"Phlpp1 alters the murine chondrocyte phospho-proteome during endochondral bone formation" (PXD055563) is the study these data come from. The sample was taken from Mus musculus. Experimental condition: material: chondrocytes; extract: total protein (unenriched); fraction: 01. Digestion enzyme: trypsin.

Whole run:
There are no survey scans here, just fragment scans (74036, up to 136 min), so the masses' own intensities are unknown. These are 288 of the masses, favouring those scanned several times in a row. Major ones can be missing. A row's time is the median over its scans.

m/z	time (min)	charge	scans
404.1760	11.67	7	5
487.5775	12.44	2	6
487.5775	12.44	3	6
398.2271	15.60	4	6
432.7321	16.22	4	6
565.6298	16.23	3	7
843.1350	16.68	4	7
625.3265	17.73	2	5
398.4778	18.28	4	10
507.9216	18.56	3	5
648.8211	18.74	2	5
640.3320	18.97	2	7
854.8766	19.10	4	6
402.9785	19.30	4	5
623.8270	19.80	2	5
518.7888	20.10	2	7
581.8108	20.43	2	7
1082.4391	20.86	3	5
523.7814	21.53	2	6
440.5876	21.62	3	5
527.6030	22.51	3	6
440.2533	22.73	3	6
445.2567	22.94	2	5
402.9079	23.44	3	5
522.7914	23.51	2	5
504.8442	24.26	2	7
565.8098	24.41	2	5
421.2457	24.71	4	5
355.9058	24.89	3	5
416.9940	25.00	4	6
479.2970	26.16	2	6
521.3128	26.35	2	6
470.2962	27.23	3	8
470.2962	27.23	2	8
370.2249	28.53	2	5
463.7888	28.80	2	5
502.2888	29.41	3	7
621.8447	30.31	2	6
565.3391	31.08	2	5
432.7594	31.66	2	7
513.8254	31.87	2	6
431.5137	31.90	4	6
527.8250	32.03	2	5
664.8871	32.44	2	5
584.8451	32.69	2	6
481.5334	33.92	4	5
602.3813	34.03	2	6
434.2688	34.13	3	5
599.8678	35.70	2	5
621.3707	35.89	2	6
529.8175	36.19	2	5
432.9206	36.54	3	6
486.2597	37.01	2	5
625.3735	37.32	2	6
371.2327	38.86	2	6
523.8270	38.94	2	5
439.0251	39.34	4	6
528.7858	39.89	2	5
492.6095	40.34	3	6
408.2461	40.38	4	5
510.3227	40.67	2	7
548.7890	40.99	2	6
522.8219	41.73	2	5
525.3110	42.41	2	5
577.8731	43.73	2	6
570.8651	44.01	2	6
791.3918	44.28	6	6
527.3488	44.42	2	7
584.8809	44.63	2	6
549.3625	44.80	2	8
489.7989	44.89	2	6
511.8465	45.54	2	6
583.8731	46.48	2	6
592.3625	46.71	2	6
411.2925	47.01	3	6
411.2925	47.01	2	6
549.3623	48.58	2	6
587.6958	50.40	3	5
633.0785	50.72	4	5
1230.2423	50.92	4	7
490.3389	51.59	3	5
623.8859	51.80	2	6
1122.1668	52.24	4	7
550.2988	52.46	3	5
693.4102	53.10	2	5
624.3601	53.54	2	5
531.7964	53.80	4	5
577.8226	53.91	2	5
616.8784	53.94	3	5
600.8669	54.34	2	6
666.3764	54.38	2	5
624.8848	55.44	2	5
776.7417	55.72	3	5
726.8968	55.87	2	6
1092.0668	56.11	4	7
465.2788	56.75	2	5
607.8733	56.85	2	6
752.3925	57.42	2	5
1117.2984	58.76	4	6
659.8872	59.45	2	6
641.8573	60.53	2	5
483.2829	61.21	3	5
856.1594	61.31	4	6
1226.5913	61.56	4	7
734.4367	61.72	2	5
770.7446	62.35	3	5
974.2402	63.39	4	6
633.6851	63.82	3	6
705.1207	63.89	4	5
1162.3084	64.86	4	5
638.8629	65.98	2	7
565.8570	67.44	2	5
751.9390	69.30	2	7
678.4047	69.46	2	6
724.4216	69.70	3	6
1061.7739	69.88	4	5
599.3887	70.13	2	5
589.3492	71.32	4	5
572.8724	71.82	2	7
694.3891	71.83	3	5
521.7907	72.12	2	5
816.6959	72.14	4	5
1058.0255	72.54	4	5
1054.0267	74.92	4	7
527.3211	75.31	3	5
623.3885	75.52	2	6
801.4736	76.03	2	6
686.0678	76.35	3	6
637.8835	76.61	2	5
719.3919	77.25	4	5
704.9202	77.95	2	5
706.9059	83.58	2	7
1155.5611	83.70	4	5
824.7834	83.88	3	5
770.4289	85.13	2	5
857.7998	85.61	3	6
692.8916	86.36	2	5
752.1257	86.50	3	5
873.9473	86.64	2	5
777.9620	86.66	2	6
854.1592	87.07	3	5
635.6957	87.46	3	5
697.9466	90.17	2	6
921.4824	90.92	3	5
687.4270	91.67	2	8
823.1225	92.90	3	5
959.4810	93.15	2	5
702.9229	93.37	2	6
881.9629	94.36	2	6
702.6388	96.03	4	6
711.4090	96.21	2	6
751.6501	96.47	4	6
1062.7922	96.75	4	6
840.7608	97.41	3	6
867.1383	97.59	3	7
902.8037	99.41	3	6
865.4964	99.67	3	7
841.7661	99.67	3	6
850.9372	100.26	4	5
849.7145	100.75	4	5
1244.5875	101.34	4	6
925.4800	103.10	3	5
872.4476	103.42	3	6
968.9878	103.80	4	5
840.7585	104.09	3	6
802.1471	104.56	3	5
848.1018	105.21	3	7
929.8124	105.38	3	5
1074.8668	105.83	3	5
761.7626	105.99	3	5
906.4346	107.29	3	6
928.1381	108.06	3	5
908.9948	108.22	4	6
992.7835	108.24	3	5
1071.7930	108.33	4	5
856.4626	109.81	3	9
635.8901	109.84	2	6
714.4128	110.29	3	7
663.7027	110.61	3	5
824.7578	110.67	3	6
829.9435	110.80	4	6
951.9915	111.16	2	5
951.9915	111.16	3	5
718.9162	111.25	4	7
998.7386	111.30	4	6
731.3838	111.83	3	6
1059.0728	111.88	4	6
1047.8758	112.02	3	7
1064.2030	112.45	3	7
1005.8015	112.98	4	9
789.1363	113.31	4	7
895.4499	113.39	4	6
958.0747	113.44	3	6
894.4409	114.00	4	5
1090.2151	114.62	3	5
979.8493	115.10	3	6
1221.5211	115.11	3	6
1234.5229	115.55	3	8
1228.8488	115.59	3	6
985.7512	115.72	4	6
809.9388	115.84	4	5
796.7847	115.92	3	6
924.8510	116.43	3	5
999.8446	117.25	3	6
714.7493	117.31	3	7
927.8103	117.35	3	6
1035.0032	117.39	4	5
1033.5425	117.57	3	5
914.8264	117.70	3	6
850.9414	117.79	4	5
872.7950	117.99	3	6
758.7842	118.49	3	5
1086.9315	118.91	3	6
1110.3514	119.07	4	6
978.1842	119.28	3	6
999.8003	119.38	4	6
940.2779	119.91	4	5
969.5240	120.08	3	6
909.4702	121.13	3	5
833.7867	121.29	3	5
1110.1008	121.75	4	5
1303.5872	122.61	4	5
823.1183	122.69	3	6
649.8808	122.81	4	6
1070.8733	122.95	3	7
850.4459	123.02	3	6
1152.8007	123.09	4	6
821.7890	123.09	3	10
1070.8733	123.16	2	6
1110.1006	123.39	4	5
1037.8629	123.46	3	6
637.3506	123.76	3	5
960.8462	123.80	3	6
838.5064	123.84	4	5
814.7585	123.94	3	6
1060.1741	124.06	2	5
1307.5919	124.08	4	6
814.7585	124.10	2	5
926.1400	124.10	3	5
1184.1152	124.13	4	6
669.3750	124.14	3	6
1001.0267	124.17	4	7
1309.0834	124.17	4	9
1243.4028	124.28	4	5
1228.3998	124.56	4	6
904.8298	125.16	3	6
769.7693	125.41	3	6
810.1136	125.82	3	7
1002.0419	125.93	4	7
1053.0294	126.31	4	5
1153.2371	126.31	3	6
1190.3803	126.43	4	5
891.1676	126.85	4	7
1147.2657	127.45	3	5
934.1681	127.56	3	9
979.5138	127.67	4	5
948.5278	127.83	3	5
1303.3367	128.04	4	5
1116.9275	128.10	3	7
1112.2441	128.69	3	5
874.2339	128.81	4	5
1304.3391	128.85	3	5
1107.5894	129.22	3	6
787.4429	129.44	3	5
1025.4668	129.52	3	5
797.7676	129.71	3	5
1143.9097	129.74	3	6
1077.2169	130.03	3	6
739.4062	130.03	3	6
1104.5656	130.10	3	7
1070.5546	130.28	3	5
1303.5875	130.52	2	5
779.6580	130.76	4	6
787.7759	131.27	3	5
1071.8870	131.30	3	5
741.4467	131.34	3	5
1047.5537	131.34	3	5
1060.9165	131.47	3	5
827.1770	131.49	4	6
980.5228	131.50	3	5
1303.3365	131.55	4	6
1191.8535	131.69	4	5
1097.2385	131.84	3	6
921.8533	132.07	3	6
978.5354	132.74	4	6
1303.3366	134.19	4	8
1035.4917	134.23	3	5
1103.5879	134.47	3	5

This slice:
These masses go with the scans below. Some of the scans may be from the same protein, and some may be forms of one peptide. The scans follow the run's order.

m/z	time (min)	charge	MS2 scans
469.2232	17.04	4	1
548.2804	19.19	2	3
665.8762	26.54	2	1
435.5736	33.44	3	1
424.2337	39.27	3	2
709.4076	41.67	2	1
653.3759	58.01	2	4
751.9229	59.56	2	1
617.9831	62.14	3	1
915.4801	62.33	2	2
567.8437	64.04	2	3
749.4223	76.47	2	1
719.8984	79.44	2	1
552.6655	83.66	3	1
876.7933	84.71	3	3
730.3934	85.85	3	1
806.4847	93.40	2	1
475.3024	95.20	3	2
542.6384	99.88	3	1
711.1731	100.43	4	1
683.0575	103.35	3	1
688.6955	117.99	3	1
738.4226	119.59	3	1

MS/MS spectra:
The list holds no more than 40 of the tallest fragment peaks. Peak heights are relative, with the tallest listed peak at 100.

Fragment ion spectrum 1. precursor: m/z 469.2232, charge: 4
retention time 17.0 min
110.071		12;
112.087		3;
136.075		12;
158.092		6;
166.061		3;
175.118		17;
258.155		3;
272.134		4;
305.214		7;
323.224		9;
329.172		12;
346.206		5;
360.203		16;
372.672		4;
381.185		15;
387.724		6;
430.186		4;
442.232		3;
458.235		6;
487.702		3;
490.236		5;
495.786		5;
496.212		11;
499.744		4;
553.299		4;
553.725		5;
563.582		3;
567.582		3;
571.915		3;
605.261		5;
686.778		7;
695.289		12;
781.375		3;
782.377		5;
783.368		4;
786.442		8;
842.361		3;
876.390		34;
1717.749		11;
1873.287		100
Peptide call: [TMTpro]-YGSRN[Deamidated]DDRDNSNR, probability 99%
From: SR-related and CTD-associated factor 4 (Scaf4, Q7TSH6)
Fragment assignments: immonium R-NH3 (112.087), immonium Y (136.075), y1-NH3 (158.092), y1 (175.118), y2-NH3 (272.134), intact tag (305.214), y6-NH3^2 (372.672), y6^2 (381.185), y7-NH3^2 (430.186), b5^2 (442.232), y8-NH3^2 (487.702), y4 (490.236), y8^2 (496.212), b6^2 (499.744), y9^2 (553.725), y5 (605.261), y12-NH3^2 (695.289), y7 (876.390)

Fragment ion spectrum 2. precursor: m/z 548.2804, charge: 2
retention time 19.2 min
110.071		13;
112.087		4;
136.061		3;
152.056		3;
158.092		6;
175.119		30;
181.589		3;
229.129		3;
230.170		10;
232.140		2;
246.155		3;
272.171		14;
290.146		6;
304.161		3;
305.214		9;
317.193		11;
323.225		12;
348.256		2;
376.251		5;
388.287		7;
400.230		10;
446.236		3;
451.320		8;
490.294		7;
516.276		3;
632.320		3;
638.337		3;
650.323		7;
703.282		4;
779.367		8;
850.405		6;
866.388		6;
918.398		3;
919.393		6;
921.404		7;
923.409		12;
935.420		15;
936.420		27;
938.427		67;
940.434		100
Peptide call: [TMTpro]-ANC[Carbamidomethyl]EAAR, probability 99%
From: Vigilin (Hdlbp, Q8VDJ3)
Fragment assignments: immonium R-NH3 (112.087), y1-NH3 (158.092), y1 (175.119), y2-NH3 (229.129), y2 (246.155), intact tag (305.214), y3 (317.193), a1 (348.256), b1 (376.251), y4 (446.236), b2 (490.294), b3 (650.323), y6-NH3 (703.282), b4 (779.367), b5 (850.405)

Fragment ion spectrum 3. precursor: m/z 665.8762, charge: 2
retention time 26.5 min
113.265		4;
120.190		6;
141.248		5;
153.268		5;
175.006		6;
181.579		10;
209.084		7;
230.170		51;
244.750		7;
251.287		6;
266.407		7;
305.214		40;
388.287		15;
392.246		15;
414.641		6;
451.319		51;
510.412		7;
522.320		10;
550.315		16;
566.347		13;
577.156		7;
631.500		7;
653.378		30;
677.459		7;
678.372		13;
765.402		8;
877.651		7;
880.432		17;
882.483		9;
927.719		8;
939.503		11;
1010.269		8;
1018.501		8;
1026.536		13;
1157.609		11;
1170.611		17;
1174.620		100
Peptide call: [TMTpro]-SGTQSDK[TMTpro], probability 99%
From: Vigilin (Hdlbp, Q8VDJ3)
Fragment assignments: intact tag (305.214), b1 (392.246), y1 (451.319), a3 (522.320), b3 (550.315), y2 (566.347), y3 (653.378), b4 (678.372), b5 (765.402), b6 (880.432), y5 (882.483), y6 (939.503)

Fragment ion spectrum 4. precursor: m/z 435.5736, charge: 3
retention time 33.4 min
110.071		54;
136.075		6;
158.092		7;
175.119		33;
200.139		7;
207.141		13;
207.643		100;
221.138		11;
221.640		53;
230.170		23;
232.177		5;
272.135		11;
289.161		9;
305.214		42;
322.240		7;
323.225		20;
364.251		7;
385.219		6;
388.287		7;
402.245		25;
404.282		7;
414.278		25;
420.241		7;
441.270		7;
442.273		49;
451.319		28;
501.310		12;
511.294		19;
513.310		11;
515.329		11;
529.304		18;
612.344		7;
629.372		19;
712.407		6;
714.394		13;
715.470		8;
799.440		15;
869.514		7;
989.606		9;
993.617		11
Peptide call: [TMTpro]-HSM[Oxidation]NILNR, probability 99%
From: ATP-dependent RNA helicase DDX19A (Ddx19a, Q61655)
Fragment assignments: immonium H (110.071), y1-NH3 (158.092), y1 (175.119), b1^2 (221.640), y2-NH3 (272.135), y2 (289.161), intact tag (305.214), y3-NH3 (385.219), y3 (402.245), a1 (414.278), b1 (442.273), a2 (501.310), b2-H2O (511.294), y4 (515.329), b2 (529.304), y5-NH3 (612.344), y5 (629.372), y6-CH4SO (712.407), y7-CH4SO (799.440)

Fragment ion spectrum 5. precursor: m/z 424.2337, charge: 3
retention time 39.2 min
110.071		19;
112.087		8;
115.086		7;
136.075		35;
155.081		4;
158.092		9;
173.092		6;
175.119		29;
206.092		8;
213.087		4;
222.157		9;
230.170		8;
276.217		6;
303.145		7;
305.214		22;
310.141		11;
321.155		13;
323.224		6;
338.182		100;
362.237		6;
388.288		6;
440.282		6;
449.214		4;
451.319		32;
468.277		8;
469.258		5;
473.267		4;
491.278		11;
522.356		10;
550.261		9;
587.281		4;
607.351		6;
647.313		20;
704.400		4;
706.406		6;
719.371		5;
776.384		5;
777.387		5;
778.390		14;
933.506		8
Peptide call: [TMTpro]-YRPPDYR, probability 98%
From: Insulin-like growth factor 1 receptor (Igf1r, Q60751)
Fragment assignments: immonium R-NH3 (112.087), immonium Y (136.075), y1-NH3 (158.092), y1 (175.119), int(PD) (213.087), intact tag (305.214), int(PPD) (310.141), y2-NH3 (321.155), y2 (338.182), a1 (440.282), b1 (468.277), y4 (550.261), b2-NH3 (607.351), y5 (647.313), b3-NH3 (704.400), b5 (933.506)

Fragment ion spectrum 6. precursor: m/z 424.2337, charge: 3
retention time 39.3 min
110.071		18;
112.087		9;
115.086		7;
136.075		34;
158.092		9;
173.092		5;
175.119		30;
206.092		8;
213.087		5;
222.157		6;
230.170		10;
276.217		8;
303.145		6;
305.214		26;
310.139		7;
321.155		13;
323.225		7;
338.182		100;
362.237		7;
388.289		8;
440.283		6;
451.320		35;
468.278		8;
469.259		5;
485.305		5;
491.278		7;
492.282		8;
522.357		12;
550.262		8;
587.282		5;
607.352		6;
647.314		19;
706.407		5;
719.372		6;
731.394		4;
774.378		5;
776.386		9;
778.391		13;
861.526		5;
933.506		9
Same precursor as scan 5 and at about the same time. Shared peaks include that scan's b1, b5, y1, y2, y4 and y5.
Peptide call: [TMTpro]-YRPPDYR, probability 99%
From: Insulin-like growth factor 1 receptor (Igf1r, Q60751)
Fragment assignments: immonium R-NH3 (112.087), immonium Y (136.075), y1-NH3 (158.092), y1 (175.119), int(PD) (213.087), intact tag (305.214), int(PPD) (310.139), y2-NH3 (321.155), y2 (338.182), a1 (440.283), b1 (468.278), y4 (550.262), b2-NH3 (607.352), y5 (647.314), b5 (933.506)

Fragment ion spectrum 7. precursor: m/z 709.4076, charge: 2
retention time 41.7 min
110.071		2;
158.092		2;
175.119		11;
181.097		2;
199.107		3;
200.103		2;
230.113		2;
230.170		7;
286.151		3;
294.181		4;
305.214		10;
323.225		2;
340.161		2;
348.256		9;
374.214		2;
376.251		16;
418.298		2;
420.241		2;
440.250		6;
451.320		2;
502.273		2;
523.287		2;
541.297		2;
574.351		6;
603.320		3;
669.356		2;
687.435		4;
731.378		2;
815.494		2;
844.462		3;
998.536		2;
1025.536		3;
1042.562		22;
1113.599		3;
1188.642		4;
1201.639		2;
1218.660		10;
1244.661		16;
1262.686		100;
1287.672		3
Peptide call: [TMTpro]-APTIQTQAQR, probability 99%
From: RNA polymerase II-associated factor 1 homolog (Paf1, Q8K2T8)
Fragment assignments: y1-NH3 (158.092), y1 (175.119), y2-NH3 (286.151), intact tag (305.214), a1 (348.256), y3 (374.214), b1 (376.251), int(PTIQ) (440.250), y4 (502.273), int(PTIQT) (541.297), b3 (574.351), y5 (603.320), int(PTIQTQ) (669.356), b4 (687.435), y6 (731.378), b5 (815.494), y7 (844.462), y9-NH3 (1025.536), y9 (1042.562)

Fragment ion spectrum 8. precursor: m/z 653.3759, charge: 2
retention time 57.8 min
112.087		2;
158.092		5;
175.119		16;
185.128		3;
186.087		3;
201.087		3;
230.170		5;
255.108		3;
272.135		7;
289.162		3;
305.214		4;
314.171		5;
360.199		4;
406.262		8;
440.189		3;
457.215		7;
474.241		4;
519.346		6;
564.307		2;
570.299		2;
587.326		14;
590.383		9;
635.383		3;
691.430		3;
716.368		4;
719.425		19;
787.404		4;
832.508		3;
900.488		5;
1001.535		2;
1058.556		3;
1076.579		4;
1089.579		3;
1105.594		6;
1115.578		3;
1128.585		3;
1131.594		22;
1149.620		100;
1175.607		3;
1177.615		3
Peptide call: [TMTpro]-TLAEINANR, probability 99%
From: Cytoplasmic dynein 1 intermediate chain 2 (Dync1i2, O88487)
Fragment assignments: immonium R-NH3 (112.087), y1-NH3 (158.092), y1 (175.119), y2-NH3 (272.135), y2 (289.162), intact tag (305.214), int(LAE) (314.171), y3 (360.199), b1 (406.262), y4-NH3 (457.215), y4 (474.241), b2 (519.346), y5-NH3 (570.299), y5 (587.326), b3 (590.383), a4 (691.430), y6 (716.368), b4 (719.425), y7 (787.404), b5 (832.508), y8 (900.488)

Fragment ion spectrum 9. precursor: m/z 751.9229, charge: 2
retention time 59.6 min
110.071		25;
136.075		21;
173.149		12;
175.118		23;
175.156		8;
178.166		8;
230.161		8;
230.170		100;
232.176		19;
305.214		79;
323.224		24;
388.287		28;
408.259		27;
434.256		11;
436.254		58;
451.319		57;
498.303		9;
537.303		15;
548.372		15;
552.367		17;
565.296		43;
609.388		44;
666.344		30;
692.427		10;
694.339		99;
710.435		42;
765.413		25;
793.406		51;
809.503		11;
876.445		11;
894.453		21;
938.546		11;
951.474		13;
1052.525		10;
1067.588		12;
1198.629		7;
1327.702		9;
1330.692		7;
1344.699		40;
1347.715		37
Peptide call: [TMTpro]-MEEVTGTK[TMTpro], probability 99%
From: Insulin-like growth factor 1 receptor (Igf1r, Q60751)
Fragment assignments: intact tag (305.214), a1 (408.259), b1 (436.254), y1 (451.319), a2 (537.303), y2 (552.367), b2 (565.296), y3 (609.388), a3 (666.344), y4-H2O (692.427), b3 (694.339), y4 (710.435), a4 (765.413), b4 (793.406), y5 (809.503), b5-H2O (876.445), b5 (894.453), y6 (938.546), b6 (951.474), b7 (1052.525), y7 (1067.588)

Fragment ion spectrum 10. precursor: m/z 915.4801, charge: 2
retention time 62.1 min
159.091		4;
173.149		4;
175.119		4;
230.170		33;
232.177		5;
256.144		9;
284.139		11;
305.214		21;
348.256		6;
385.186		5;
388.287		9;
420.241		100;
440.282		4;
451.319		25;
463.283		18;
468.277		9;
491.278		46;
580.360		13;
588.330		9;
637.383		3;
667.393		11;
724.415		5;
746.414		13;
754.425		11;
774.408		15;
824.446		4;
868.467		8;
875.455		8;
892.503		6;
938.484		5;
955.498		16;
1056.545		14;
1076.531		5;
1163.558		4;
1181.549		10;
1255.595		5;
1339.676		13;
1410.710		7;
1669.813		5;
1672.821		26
Peptide call: [TMTpro]-DAPWTSNSSEK[TMTpro], probability 99%
From: Vigilin (Hdlbp, Q8VDJ3)
Fragment assignments: immonium W (159.091), int(PW-CO) (256.144), int(PW) (284.139), intact tag (305.214), int(PWT) (385.186), b1 (420.241), y1 (451.319), a2 (463.283), b2 (491.278), y2 (580.360), b3 (588.330), y3 (667.393), a4 (746.414), y4 (754.425), b4 (774.408), y5 (868.467), b5 (875.455), y6 (955.498), y7 (1056.545), b7 (1076.531), b8 (1163.558), y9 (1339.676), y10 (1410.710)

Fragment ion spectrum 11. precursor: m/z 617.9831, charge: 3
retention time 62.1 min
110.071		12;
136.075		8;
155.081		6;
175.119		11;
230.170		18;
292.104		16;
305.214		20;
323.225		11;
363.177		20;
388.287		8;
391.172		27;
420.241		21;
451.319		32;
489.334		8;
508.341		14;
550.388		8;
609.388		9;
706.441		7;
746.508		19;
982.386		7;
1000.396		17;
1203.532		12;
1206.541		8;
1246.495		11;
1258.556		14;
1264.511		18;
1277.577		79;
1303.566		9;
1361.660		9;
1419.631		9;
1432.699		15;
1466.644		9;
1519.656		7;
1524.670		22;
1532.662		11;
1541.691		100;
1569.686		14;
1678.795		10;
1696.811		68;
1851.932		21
Peptide call: [TMTpro]-DAPWTSNSSEK[TMTpro] with a sodium ion in place of a proton (+21.982 Da) (unlocalised), probability 40%
From: Vigilin (Hdlbp, Q8VDJ3), if the peptide is right
Fragment assignments: intact tag (305.214), b1 (420.241), y1 (451.319), y9 (1361.660), y10 (1432.699), precursor (1851.932)

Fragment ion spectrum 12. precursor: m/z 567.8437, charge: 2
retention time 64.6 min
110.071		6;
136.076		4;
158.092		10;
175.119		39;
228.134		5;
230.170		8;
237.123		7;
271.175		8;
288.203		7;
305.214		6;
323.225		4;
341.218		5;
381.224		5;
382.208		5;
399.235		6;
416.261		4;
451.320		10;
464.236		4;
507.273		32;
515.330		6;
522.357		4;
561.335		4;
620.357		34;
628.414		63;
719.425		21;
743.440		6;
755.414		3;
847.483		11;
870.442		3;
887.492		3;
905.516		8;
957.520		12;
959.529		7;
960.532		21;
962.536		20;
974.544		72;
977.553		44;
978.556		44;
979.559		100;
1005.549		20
Peptide call: [TMTpro]-SDIVQLR, probability 99%
From: Vigilin (Hdlbp, Q8VDJ3)
Fragment assignments: y1-NH3 (158.092), y1 (175.119), y2-NH3 (271.175), y2 (288.203), intact tag (305.214), int(IVQ) (341.218), y3-NH3 (399.235), y3 (416.261), b2 (507.273), y4 (515.330), b3 (620.357), y5 (628.414), b4 (719.425), y6 (743.440), b5 (847.483)

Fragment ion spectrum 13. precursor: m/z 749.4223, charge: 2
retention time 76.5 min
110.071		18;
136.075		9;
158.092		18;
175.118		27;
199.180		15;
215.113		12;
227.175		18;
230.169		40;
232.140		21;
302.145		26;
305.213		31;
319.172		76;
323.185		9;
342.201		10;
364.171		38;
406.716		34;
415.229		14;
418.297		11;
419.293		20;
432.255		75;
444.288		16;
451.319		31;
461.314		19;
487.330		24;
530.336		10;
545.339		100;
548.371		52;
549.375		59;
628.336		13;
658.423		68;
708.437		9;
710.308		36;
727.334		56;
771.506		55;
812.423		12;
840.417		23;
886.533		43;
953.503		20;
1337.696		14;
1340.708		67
Peptide call: [TMTpro]-RC[Trioxidation]DIIIISGR, probability 90%
From: Vigilin (Hdlbp, Q8VDJ3)
Fragment assignments: y1-NH3 (158.092), y1 (175.118), int(II-CO) (199.180), y2-NH3 (215.113), int(II) (227.175), y2 (232.140), y3-NH3 (302.145), intact tag (305.213), y3 (319.172), int(DII) (342.201), y4-NH3 (415.229), y4 (432.255), b1 (461.314), y5 (545.339), y6 (658.423), b3-NH3 (710.308), b3 (727.334), y7 (771.506), a4 (812.423), b4 (840.417), y8 (886.533), b5 (953.503)

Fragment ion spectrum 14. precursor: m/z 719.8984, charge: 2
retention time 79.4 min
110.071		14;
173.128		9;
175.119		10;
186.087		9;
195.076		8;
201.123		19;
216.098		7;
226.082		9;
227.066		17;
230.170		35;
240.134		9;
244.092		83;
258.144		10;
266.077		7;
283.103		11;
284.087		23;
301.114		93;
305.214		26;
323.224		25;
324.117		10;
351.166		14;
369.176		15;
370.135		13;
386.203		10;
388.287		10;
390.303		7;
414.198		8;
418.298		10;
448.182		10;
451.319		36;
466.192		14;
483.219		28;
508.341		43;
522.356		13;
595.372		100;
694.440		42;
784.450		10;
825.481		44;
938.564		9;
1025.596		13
Peptide call: DQGLSIMVSGK[TMTpro], probability 99%
From: Vigilin (Hdlbp, Q8VDJ3)
Fragment assignments: int(LS-CO) (173.128), int(QG) (186.087), int(LS) (201.123), a2 (216.098), b2-H2O (226.082), b2-NH3 (227.066), int(GLS-H2O) (240.134), b2 (244.092), int(GLS) (258.144), b3-H2O (283.103), b3-NH3 (284.087), b3 (301.114), intact tag (305.214), a4 (386.203), b4 (414.198), y1 (451.319), b5-H2O (483.219), y2 (508.341), y3 (595.372), y4 (694.440), y5 (825.481), y6 (938.564), y7 (1025.596)

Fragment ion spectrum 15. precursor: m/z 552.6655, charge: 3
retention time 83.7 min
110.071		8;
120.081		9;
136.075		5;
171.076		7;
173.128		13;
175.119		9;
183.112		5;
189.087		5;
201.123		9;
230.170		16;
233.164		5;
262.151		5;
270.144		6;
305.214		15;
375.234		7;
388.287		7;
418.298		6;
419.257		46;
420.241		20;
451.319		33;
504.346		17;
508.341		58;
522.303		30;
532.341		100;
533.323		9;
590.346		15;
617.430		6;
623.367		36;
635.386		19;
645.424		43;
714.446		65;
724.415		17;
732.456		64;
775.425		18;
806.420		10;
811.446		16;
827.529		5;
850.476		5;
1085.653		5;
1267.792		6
Peptide call: [TMTpro]-NLISISTDGK[TMTpro], probability 99%
From: Cytoplasmic dynein 1 intermediate chain 2 (Dync1i2, O88487)
Fragment assignments: int(ST-H2O) (171.076), int(IS-CO) (173.128), int(IS-H2O) (183.112), int(ST) (189.087), int(IS) (201.123), intact tag (305.214), b1 (419.257), y1 (451.319), a2 (504.346), y2 (508.341), b2 (532.341), a3 (617.430), y3 (623.367), b3 (645.424), b4-H2O (714.446), y4 (724.415), b4 (732.456), y5 (811.446), b5-H2O (827.529)

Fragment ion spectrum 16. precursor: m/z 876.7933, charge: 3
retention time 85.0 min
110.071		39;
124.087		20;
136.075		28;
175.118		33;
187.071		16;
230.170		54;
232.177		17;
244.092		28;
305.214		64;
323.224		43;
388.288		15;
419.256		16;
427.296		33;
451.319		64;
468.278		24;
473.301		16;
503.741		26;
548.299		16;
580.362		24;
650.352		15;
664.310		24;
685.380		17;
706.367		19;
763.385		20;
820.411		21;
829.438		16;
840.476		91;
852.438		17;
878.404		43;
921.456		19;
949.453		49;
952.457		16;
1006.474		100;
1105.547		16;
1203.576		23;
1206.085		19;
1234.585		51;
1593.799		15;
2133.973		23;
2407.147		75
Peptide call: [TMTpro]-NETGGGEGVEVLVNEPYEK[TMTpro], probability 99%
From: Phosphatidylinositol transfer protein alpha isoform (Pitpna, P53810)
Fragment assignments: immonium Y (136.075), int(GE) (187.071), int(NE) (244.092), intact tag (305.214), b1 (419.256), y1 (451.319), b2 (548.299), y2 (580.362), b4 (706.367), b5 (763.385), b6 (820.411), y4 (840.476), a7 (921.456), b7 (949.453), b8 (1006.474), b9 (1105.547), b10 (1234.585)

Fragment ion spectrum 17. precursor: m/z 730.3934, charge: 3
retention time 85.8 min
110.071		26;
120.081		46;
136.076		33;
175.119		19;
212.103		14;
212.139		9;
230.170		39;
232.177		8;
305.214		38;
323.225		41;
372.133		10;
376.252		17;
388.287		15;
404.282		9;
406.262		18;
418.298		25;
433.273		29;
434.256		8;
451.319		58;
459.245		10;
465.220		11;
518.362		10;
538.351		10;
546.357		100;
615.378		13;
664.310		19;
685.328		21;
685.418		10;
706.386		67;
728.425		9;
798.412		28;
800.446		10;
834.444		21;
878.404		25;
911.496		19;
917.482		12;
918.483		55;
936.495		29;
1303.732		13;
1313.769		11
Peptide call: [TMTpro]-GYC[Carbamidomethyl]LIINNHDFSK[TMTpro], probability 99%
From: Caspase-8 (Casp8, O89110)
Fragment assignments: immonium H (110.071), immonium F (120.081), immonium Y (136.076), intact tag (305.214), y1 (451.319), y2 (538.351), b3 (685.328), y3 (685.418), b4 (798.412), y4 (800.446), b5 (911.496)

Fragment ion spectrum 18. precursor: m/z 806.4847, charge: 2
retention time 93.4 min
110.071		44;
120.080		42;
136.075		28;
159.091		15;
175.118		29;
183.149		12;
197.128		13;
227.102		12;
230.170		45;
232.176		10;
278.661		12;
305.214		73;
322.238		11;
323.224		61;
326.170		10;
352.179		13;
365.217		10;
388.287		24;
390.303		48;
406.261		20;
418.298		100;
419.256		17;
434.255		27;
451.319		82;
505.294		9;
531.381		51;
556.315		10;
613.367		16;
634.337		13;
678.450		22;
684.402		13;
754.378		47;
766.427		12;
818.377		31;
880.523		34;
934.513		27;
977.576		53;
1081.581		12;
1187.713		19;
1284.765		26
Peptide call: [TMTpro]-IIFPAAEDK[TMTpro], probability 70%
From: Vigilin (Hdlbp, Q8VDJ3), if the peptide is right
Fragment assignments: immonium F (120.080), intact tag (305.214), a1 (390.303), b1 (418.298), y1 (451.319), b2 (531.381), b3 (678.450), y4 (766.427), y6 (934.513), y7 (1081.581)

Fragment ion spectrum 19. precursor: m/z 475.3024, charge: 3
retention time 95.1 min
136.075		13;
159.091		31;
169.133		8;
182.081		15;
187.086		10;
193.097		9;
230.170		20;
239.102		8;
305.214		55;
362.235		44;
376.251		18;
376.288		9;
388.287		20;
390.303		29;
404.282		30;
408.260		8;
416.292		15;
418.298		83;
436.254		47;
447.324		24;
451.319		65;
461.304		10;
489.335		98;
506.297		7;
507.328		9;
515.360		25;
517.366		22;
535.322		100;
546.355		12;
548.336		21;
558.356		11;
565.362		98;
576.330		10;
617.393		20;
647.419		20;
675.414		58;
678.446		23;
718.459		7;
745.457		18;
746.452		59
Peptide call: [TMTpro]-IAWALNK[TMTpro], probability 99%
From: SR-related and CTD-associated factor 4 (Scaf4, Q7TSH6) (or a close relative)
Fragment assignments: immonium W (159.091), intact tag (305.214), a1 (390.303), b1 (418.298), y1 (451.319), b2 (489.335), y2-NH3 (548.336), y2 (565.362), a3 (647.419), b3 (675.414), y3 (678.446), a4 (718.459), b4 (746.452)

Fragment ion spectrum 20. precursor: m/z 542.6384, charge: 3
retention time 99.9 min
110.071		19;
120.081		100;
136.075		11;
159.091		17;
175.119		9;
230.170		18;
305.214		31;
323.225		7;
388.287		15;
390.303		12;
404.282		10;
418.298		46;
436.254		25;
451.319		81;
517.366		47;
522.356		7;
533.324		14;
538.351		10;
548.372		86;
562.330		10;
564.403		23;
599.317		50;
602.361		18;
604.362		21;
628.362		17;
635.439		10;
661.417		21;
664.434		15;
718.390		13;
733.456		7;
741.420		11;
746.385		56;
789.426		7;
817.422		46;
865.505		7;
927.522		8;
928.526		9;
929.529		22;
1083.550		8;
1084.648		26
Peptide call: [TMTpro]-MYFAFNPK[TMTpro], probability 99%
From: Insulin-like growth factor 1 receptor (Igf1r, Q60751)
Fragment assignments: immonium F (120.081), immonium Y (136.075), intact tag (305.214), b1 (436.254), y1 (451.319), y2 (548.372), b2 (599.317), a3 (718.390), b3 (746.385), a4 (789.426), b4 (817.422)

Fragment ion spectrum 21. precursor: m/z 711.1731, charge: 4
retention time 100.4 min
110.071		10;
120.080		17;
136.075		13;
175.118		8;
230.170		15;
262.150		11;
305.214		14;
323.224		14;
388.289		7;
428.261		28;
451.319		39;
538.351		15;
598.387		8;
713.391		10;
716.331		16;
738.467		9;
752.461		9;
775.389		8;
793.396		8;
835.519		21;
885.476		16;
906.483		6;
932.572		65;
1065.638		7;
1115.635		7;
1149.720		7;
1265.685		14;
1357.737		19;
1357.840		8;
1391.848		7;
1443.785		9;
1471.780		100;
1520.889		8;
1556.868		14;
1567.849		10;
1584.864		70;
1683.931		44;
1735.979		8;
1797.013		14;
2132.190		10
Peptide call: [TMTpro]-SLRPEVEQNNLVLIPPSLSK[TMTpro], probability 99%
From: Insulin-like growth factor 1 receptor (Igf1r, Q60751)
Fragment assignments: intact tag (305.214), y1 (451.319), y2 (538.351), y4 (738.467), y5 (835.519), y6 (932.572), b7 (1115.635), b9 (1357.737), a10 (1443.785), b10 (1471.780), a11 (1556.868), b11-NH3 (1567.849), b11 (1584.864), b12 (1683.931), b13 (1797.013)

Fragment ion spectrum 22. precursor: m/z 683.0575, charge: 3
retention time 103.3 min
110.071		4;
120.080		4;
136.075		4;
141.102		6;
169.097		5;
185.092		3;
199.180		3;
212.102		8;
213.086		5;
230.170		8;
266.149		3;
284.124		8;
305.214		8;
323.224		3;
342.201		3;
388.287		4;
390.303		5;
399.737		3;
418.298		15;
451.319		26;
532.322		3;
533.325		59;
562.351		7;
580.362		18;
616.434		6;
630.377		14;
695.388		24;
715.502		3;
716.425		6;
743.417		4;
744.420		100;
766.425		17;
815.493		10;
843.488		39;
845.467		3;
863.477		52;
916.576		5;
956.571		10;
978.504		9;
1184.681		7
Peptide call: [TMTpro]-IDPNVLLDPADEK[TMTpro], probability 99%
From: RNA polymerase II-associated factor 1 homolog (Paf1, Q8K2T8)
Fragment assignments: int(PA-CO) (141.102), int(PA) (169.097), int(DP-CO) (185.092), int(PN) (212.102), int(DP) (213.086), int(DPA) (284.124), intact tag (305.214), int(LLD) (342.201), a1 (390.303), b1 (418.298), y1 (451.319), b2 (533.325), y2-H2O (562.351), y2 (580.362), b3 (630.377), y3 (695.388), a4 (716.425), b4 (744.420), y4 (766.425), a5 (815.493), b5 (843.488), y5-H2O (845.467), y5 (863.477), b6 (956.571), y6 (978.504), b8 (1184.681)

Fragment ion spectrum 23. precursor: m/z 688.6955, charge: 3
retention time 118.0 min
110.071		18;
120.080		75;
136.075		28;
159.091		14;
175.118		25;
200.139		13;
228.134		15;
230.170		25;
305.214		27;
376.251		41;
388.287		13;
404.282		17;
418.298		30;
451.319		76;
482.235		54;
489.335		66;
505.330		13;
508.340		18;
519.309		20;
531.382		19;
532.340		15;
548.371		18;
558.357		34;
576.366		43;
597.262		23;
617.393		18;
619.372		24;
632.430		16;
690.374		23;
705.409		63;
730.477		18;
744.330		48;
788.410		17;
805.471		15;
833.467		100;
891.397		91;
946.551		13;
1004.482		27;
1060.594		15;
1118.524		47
Peptide call: [TMTpro]-ALSEQINIFFDYSGR, probability 99%
From: Cytoplasmic dynein 1 intermediate chain 2 (Dync1i2, O88487)
Fragment assignments: immonium F (120.080), immonium Y (136.075), y1 (175.118), int(IN-CO) (200.139), int(IN) (228.134), intact tag (305.214), b1 (376.251), y4 (482.235), b2 (489.335), a3 (548.371), b3-H2O (558.357), b3 (576.366), y5 (597.262), b4 (705.409), y6 (744.330), a5 (805.471), b5 (833.467), y7 (891.397), b6 (946.551), y8 (1004.482), b7 (1060.594), y9 (1118.524)

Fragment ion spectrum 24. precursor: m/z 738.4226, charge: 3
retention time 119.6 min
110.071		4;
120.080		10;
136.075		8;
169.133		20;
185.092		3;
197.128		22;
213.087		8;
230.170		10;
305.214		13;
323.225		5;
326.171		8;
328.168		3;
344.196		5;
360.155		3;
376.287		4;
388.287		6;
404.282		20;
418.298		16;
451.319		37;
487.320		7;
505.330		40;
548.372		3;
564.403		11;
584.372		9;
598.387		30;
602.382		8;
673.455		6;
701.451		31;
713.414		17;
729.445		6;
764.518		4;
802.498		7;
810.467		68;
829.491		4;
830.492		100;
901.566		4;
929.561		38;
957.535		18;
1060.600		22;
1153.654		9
Peptide call: [TMTpro]-VTPVEVMPVFPDFK[TMTpro], probability 99%
From: RNA polymerase II-associated factor 1 homolog (Paf1, Q8K2T8)
Fragment assignments: immonium F (120.080), int(PV-CO) (169.133), int(PD-CO) (185.092), int(PV) (197.128), int(PD) (213.087), intact tag (305.214), int(PVE) (326.171), int(VMP) (328.168), int(PVF) (344.196), int(FPD) (360.155), a1 (376.287), b1 (404.282), y1 (451.319), b2-H2O (487.320), b2 (505.330), b3-H2O (584.372), y2 (598.387), b3 (602.382), a4 (673.455), b4 (701.451), y3 (713.414), a5 (802.498), y4 (810.467), b5 (830.492), a6 (901.566), b6 (929.561), y5 (957.535), b7 (1060.600), y7 (1153.654)

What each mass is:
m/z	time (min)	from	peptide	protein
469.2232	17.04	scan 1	[TMTpro]-YGSRN[Deamidated]DDRDNSNR	Scaf4
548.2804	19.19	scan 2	[TMTpro]-ANC[Carbamidomethyl]EAAR	Hdlbp
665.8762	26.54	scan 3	[TMTpro]-SGTQSDK[TMTpro]	Hdlbp
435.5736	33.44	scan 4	[TMTpro]-HSM[Oxidation]NILNR	Ddx19a
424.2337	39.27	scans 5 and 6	[TMTpro]-YRPPDYR	Igf1r
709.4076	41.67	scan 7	[TMTpro]-APTIQTQAQR	Paf1
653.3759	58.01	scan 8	[TMTpro]-TLAEINANR	Dync1i2
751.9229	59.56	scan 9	[TMTpro]-MEEVTGTK[TMTpro]	Igf1r
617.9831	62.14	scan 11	[TMTpro]-DAPWTSNSSEK[TMTpro] plus a sodium ion in place of a proton (+21.982 Da), site not determined (only a guess)	Hdlbp, if the peptide is right
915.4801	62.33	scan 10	[TMTpro]-DAPWTSNSSEK[TMTpro]	Hdlbp
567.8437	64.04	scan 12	[TMTpro]-SDIVQLR	Hdlbp
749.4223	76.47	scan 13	[TMTpro]-RC[Trioxidation]DIIIISGR	Hdlbp
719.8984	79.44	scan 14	DQGLSIMVSGK[TMTpro]	Hdlbp
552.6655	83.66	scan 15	[TMTpro]-NLISISTDGK[TMTpro]	Dync1i2
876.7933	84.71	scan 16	[TMTpro]-NETGGGEGVEVLVNEPYEK[TMTpro]	Pitpna
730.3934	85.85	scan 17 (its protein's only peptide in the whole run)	[TMTpro]-GYC[Carbamidomethyl]LIINNHDFSK[TMTpro]	Casp8 (rests on one peptide)
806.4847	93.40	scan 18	[TMTpro]-IIFPAAEDK[TMTpro] (uncertain)	Hdlbp, if the peptide is right
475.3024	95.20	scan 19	[TMTpro]-IAWALNK[TMTpro]	Scaf4 (or a close relative)
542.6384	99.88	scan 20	[TMTpro]-MYFAFNPK[TMTpro]	Igf1r
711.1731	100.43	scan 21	[TMTpro]-SLRPEVEQNNLVLIPPSLSK[TMTpro]	Igf1r
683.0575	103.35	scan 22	[TMTpro]-IDPNVLLDPADEK[TMTpro]	Paf1
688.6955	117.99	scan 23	[TMTpro]-ALSEQINIFFDYSGR	Dync1i2
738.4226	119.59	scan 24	[TMTpro]-VTPVEVMPVFPDFK[TMTpro]	Paf1

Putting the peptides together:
- Scans 1 and 19: 2 peptides of SR-related and CTD-associated factor 4 (Scaf4, Q7TSH6). These scans cover residues 638-644 and 1054-1066 of its 1183 residues. 1 of the peptides could also come from a close relative.
- Scans 2, 3, 10, 12, 13 and 14: 6 peptides of Vigilin (Hdlbp, Q8VDJ3). These scans cover residues 122-132, 551-557, 634-640, 840-846, 947-956 and 1230-1240 of its 1268 residues. Scans 11 and 18 may belong here too.
- Scans 5, 6, 9, 20 and 21: 4 peptides of Insulin-like growth factor 1 receptor (Igf1r, Q60751). These scans cover residues 447-454, 463-470, 513-519 and 1094-1113 of its 1373 residues.
- Scans 7, 22 and 24: 3 peptides of RNA polymerase II-associated factor 1 homolog (Paf1, Q8K2T8). These scans cover residues 2-11, 94-106 and 199-212 of its 535 residues.
- Scans 8, 15 and 23: 3 peptides of Cytoplasmic dynein 1 intermediate chain 2 (Dync1i2, O88487). These scans cover residues 210-224, 371-380 and 591-599 of its 612 residues.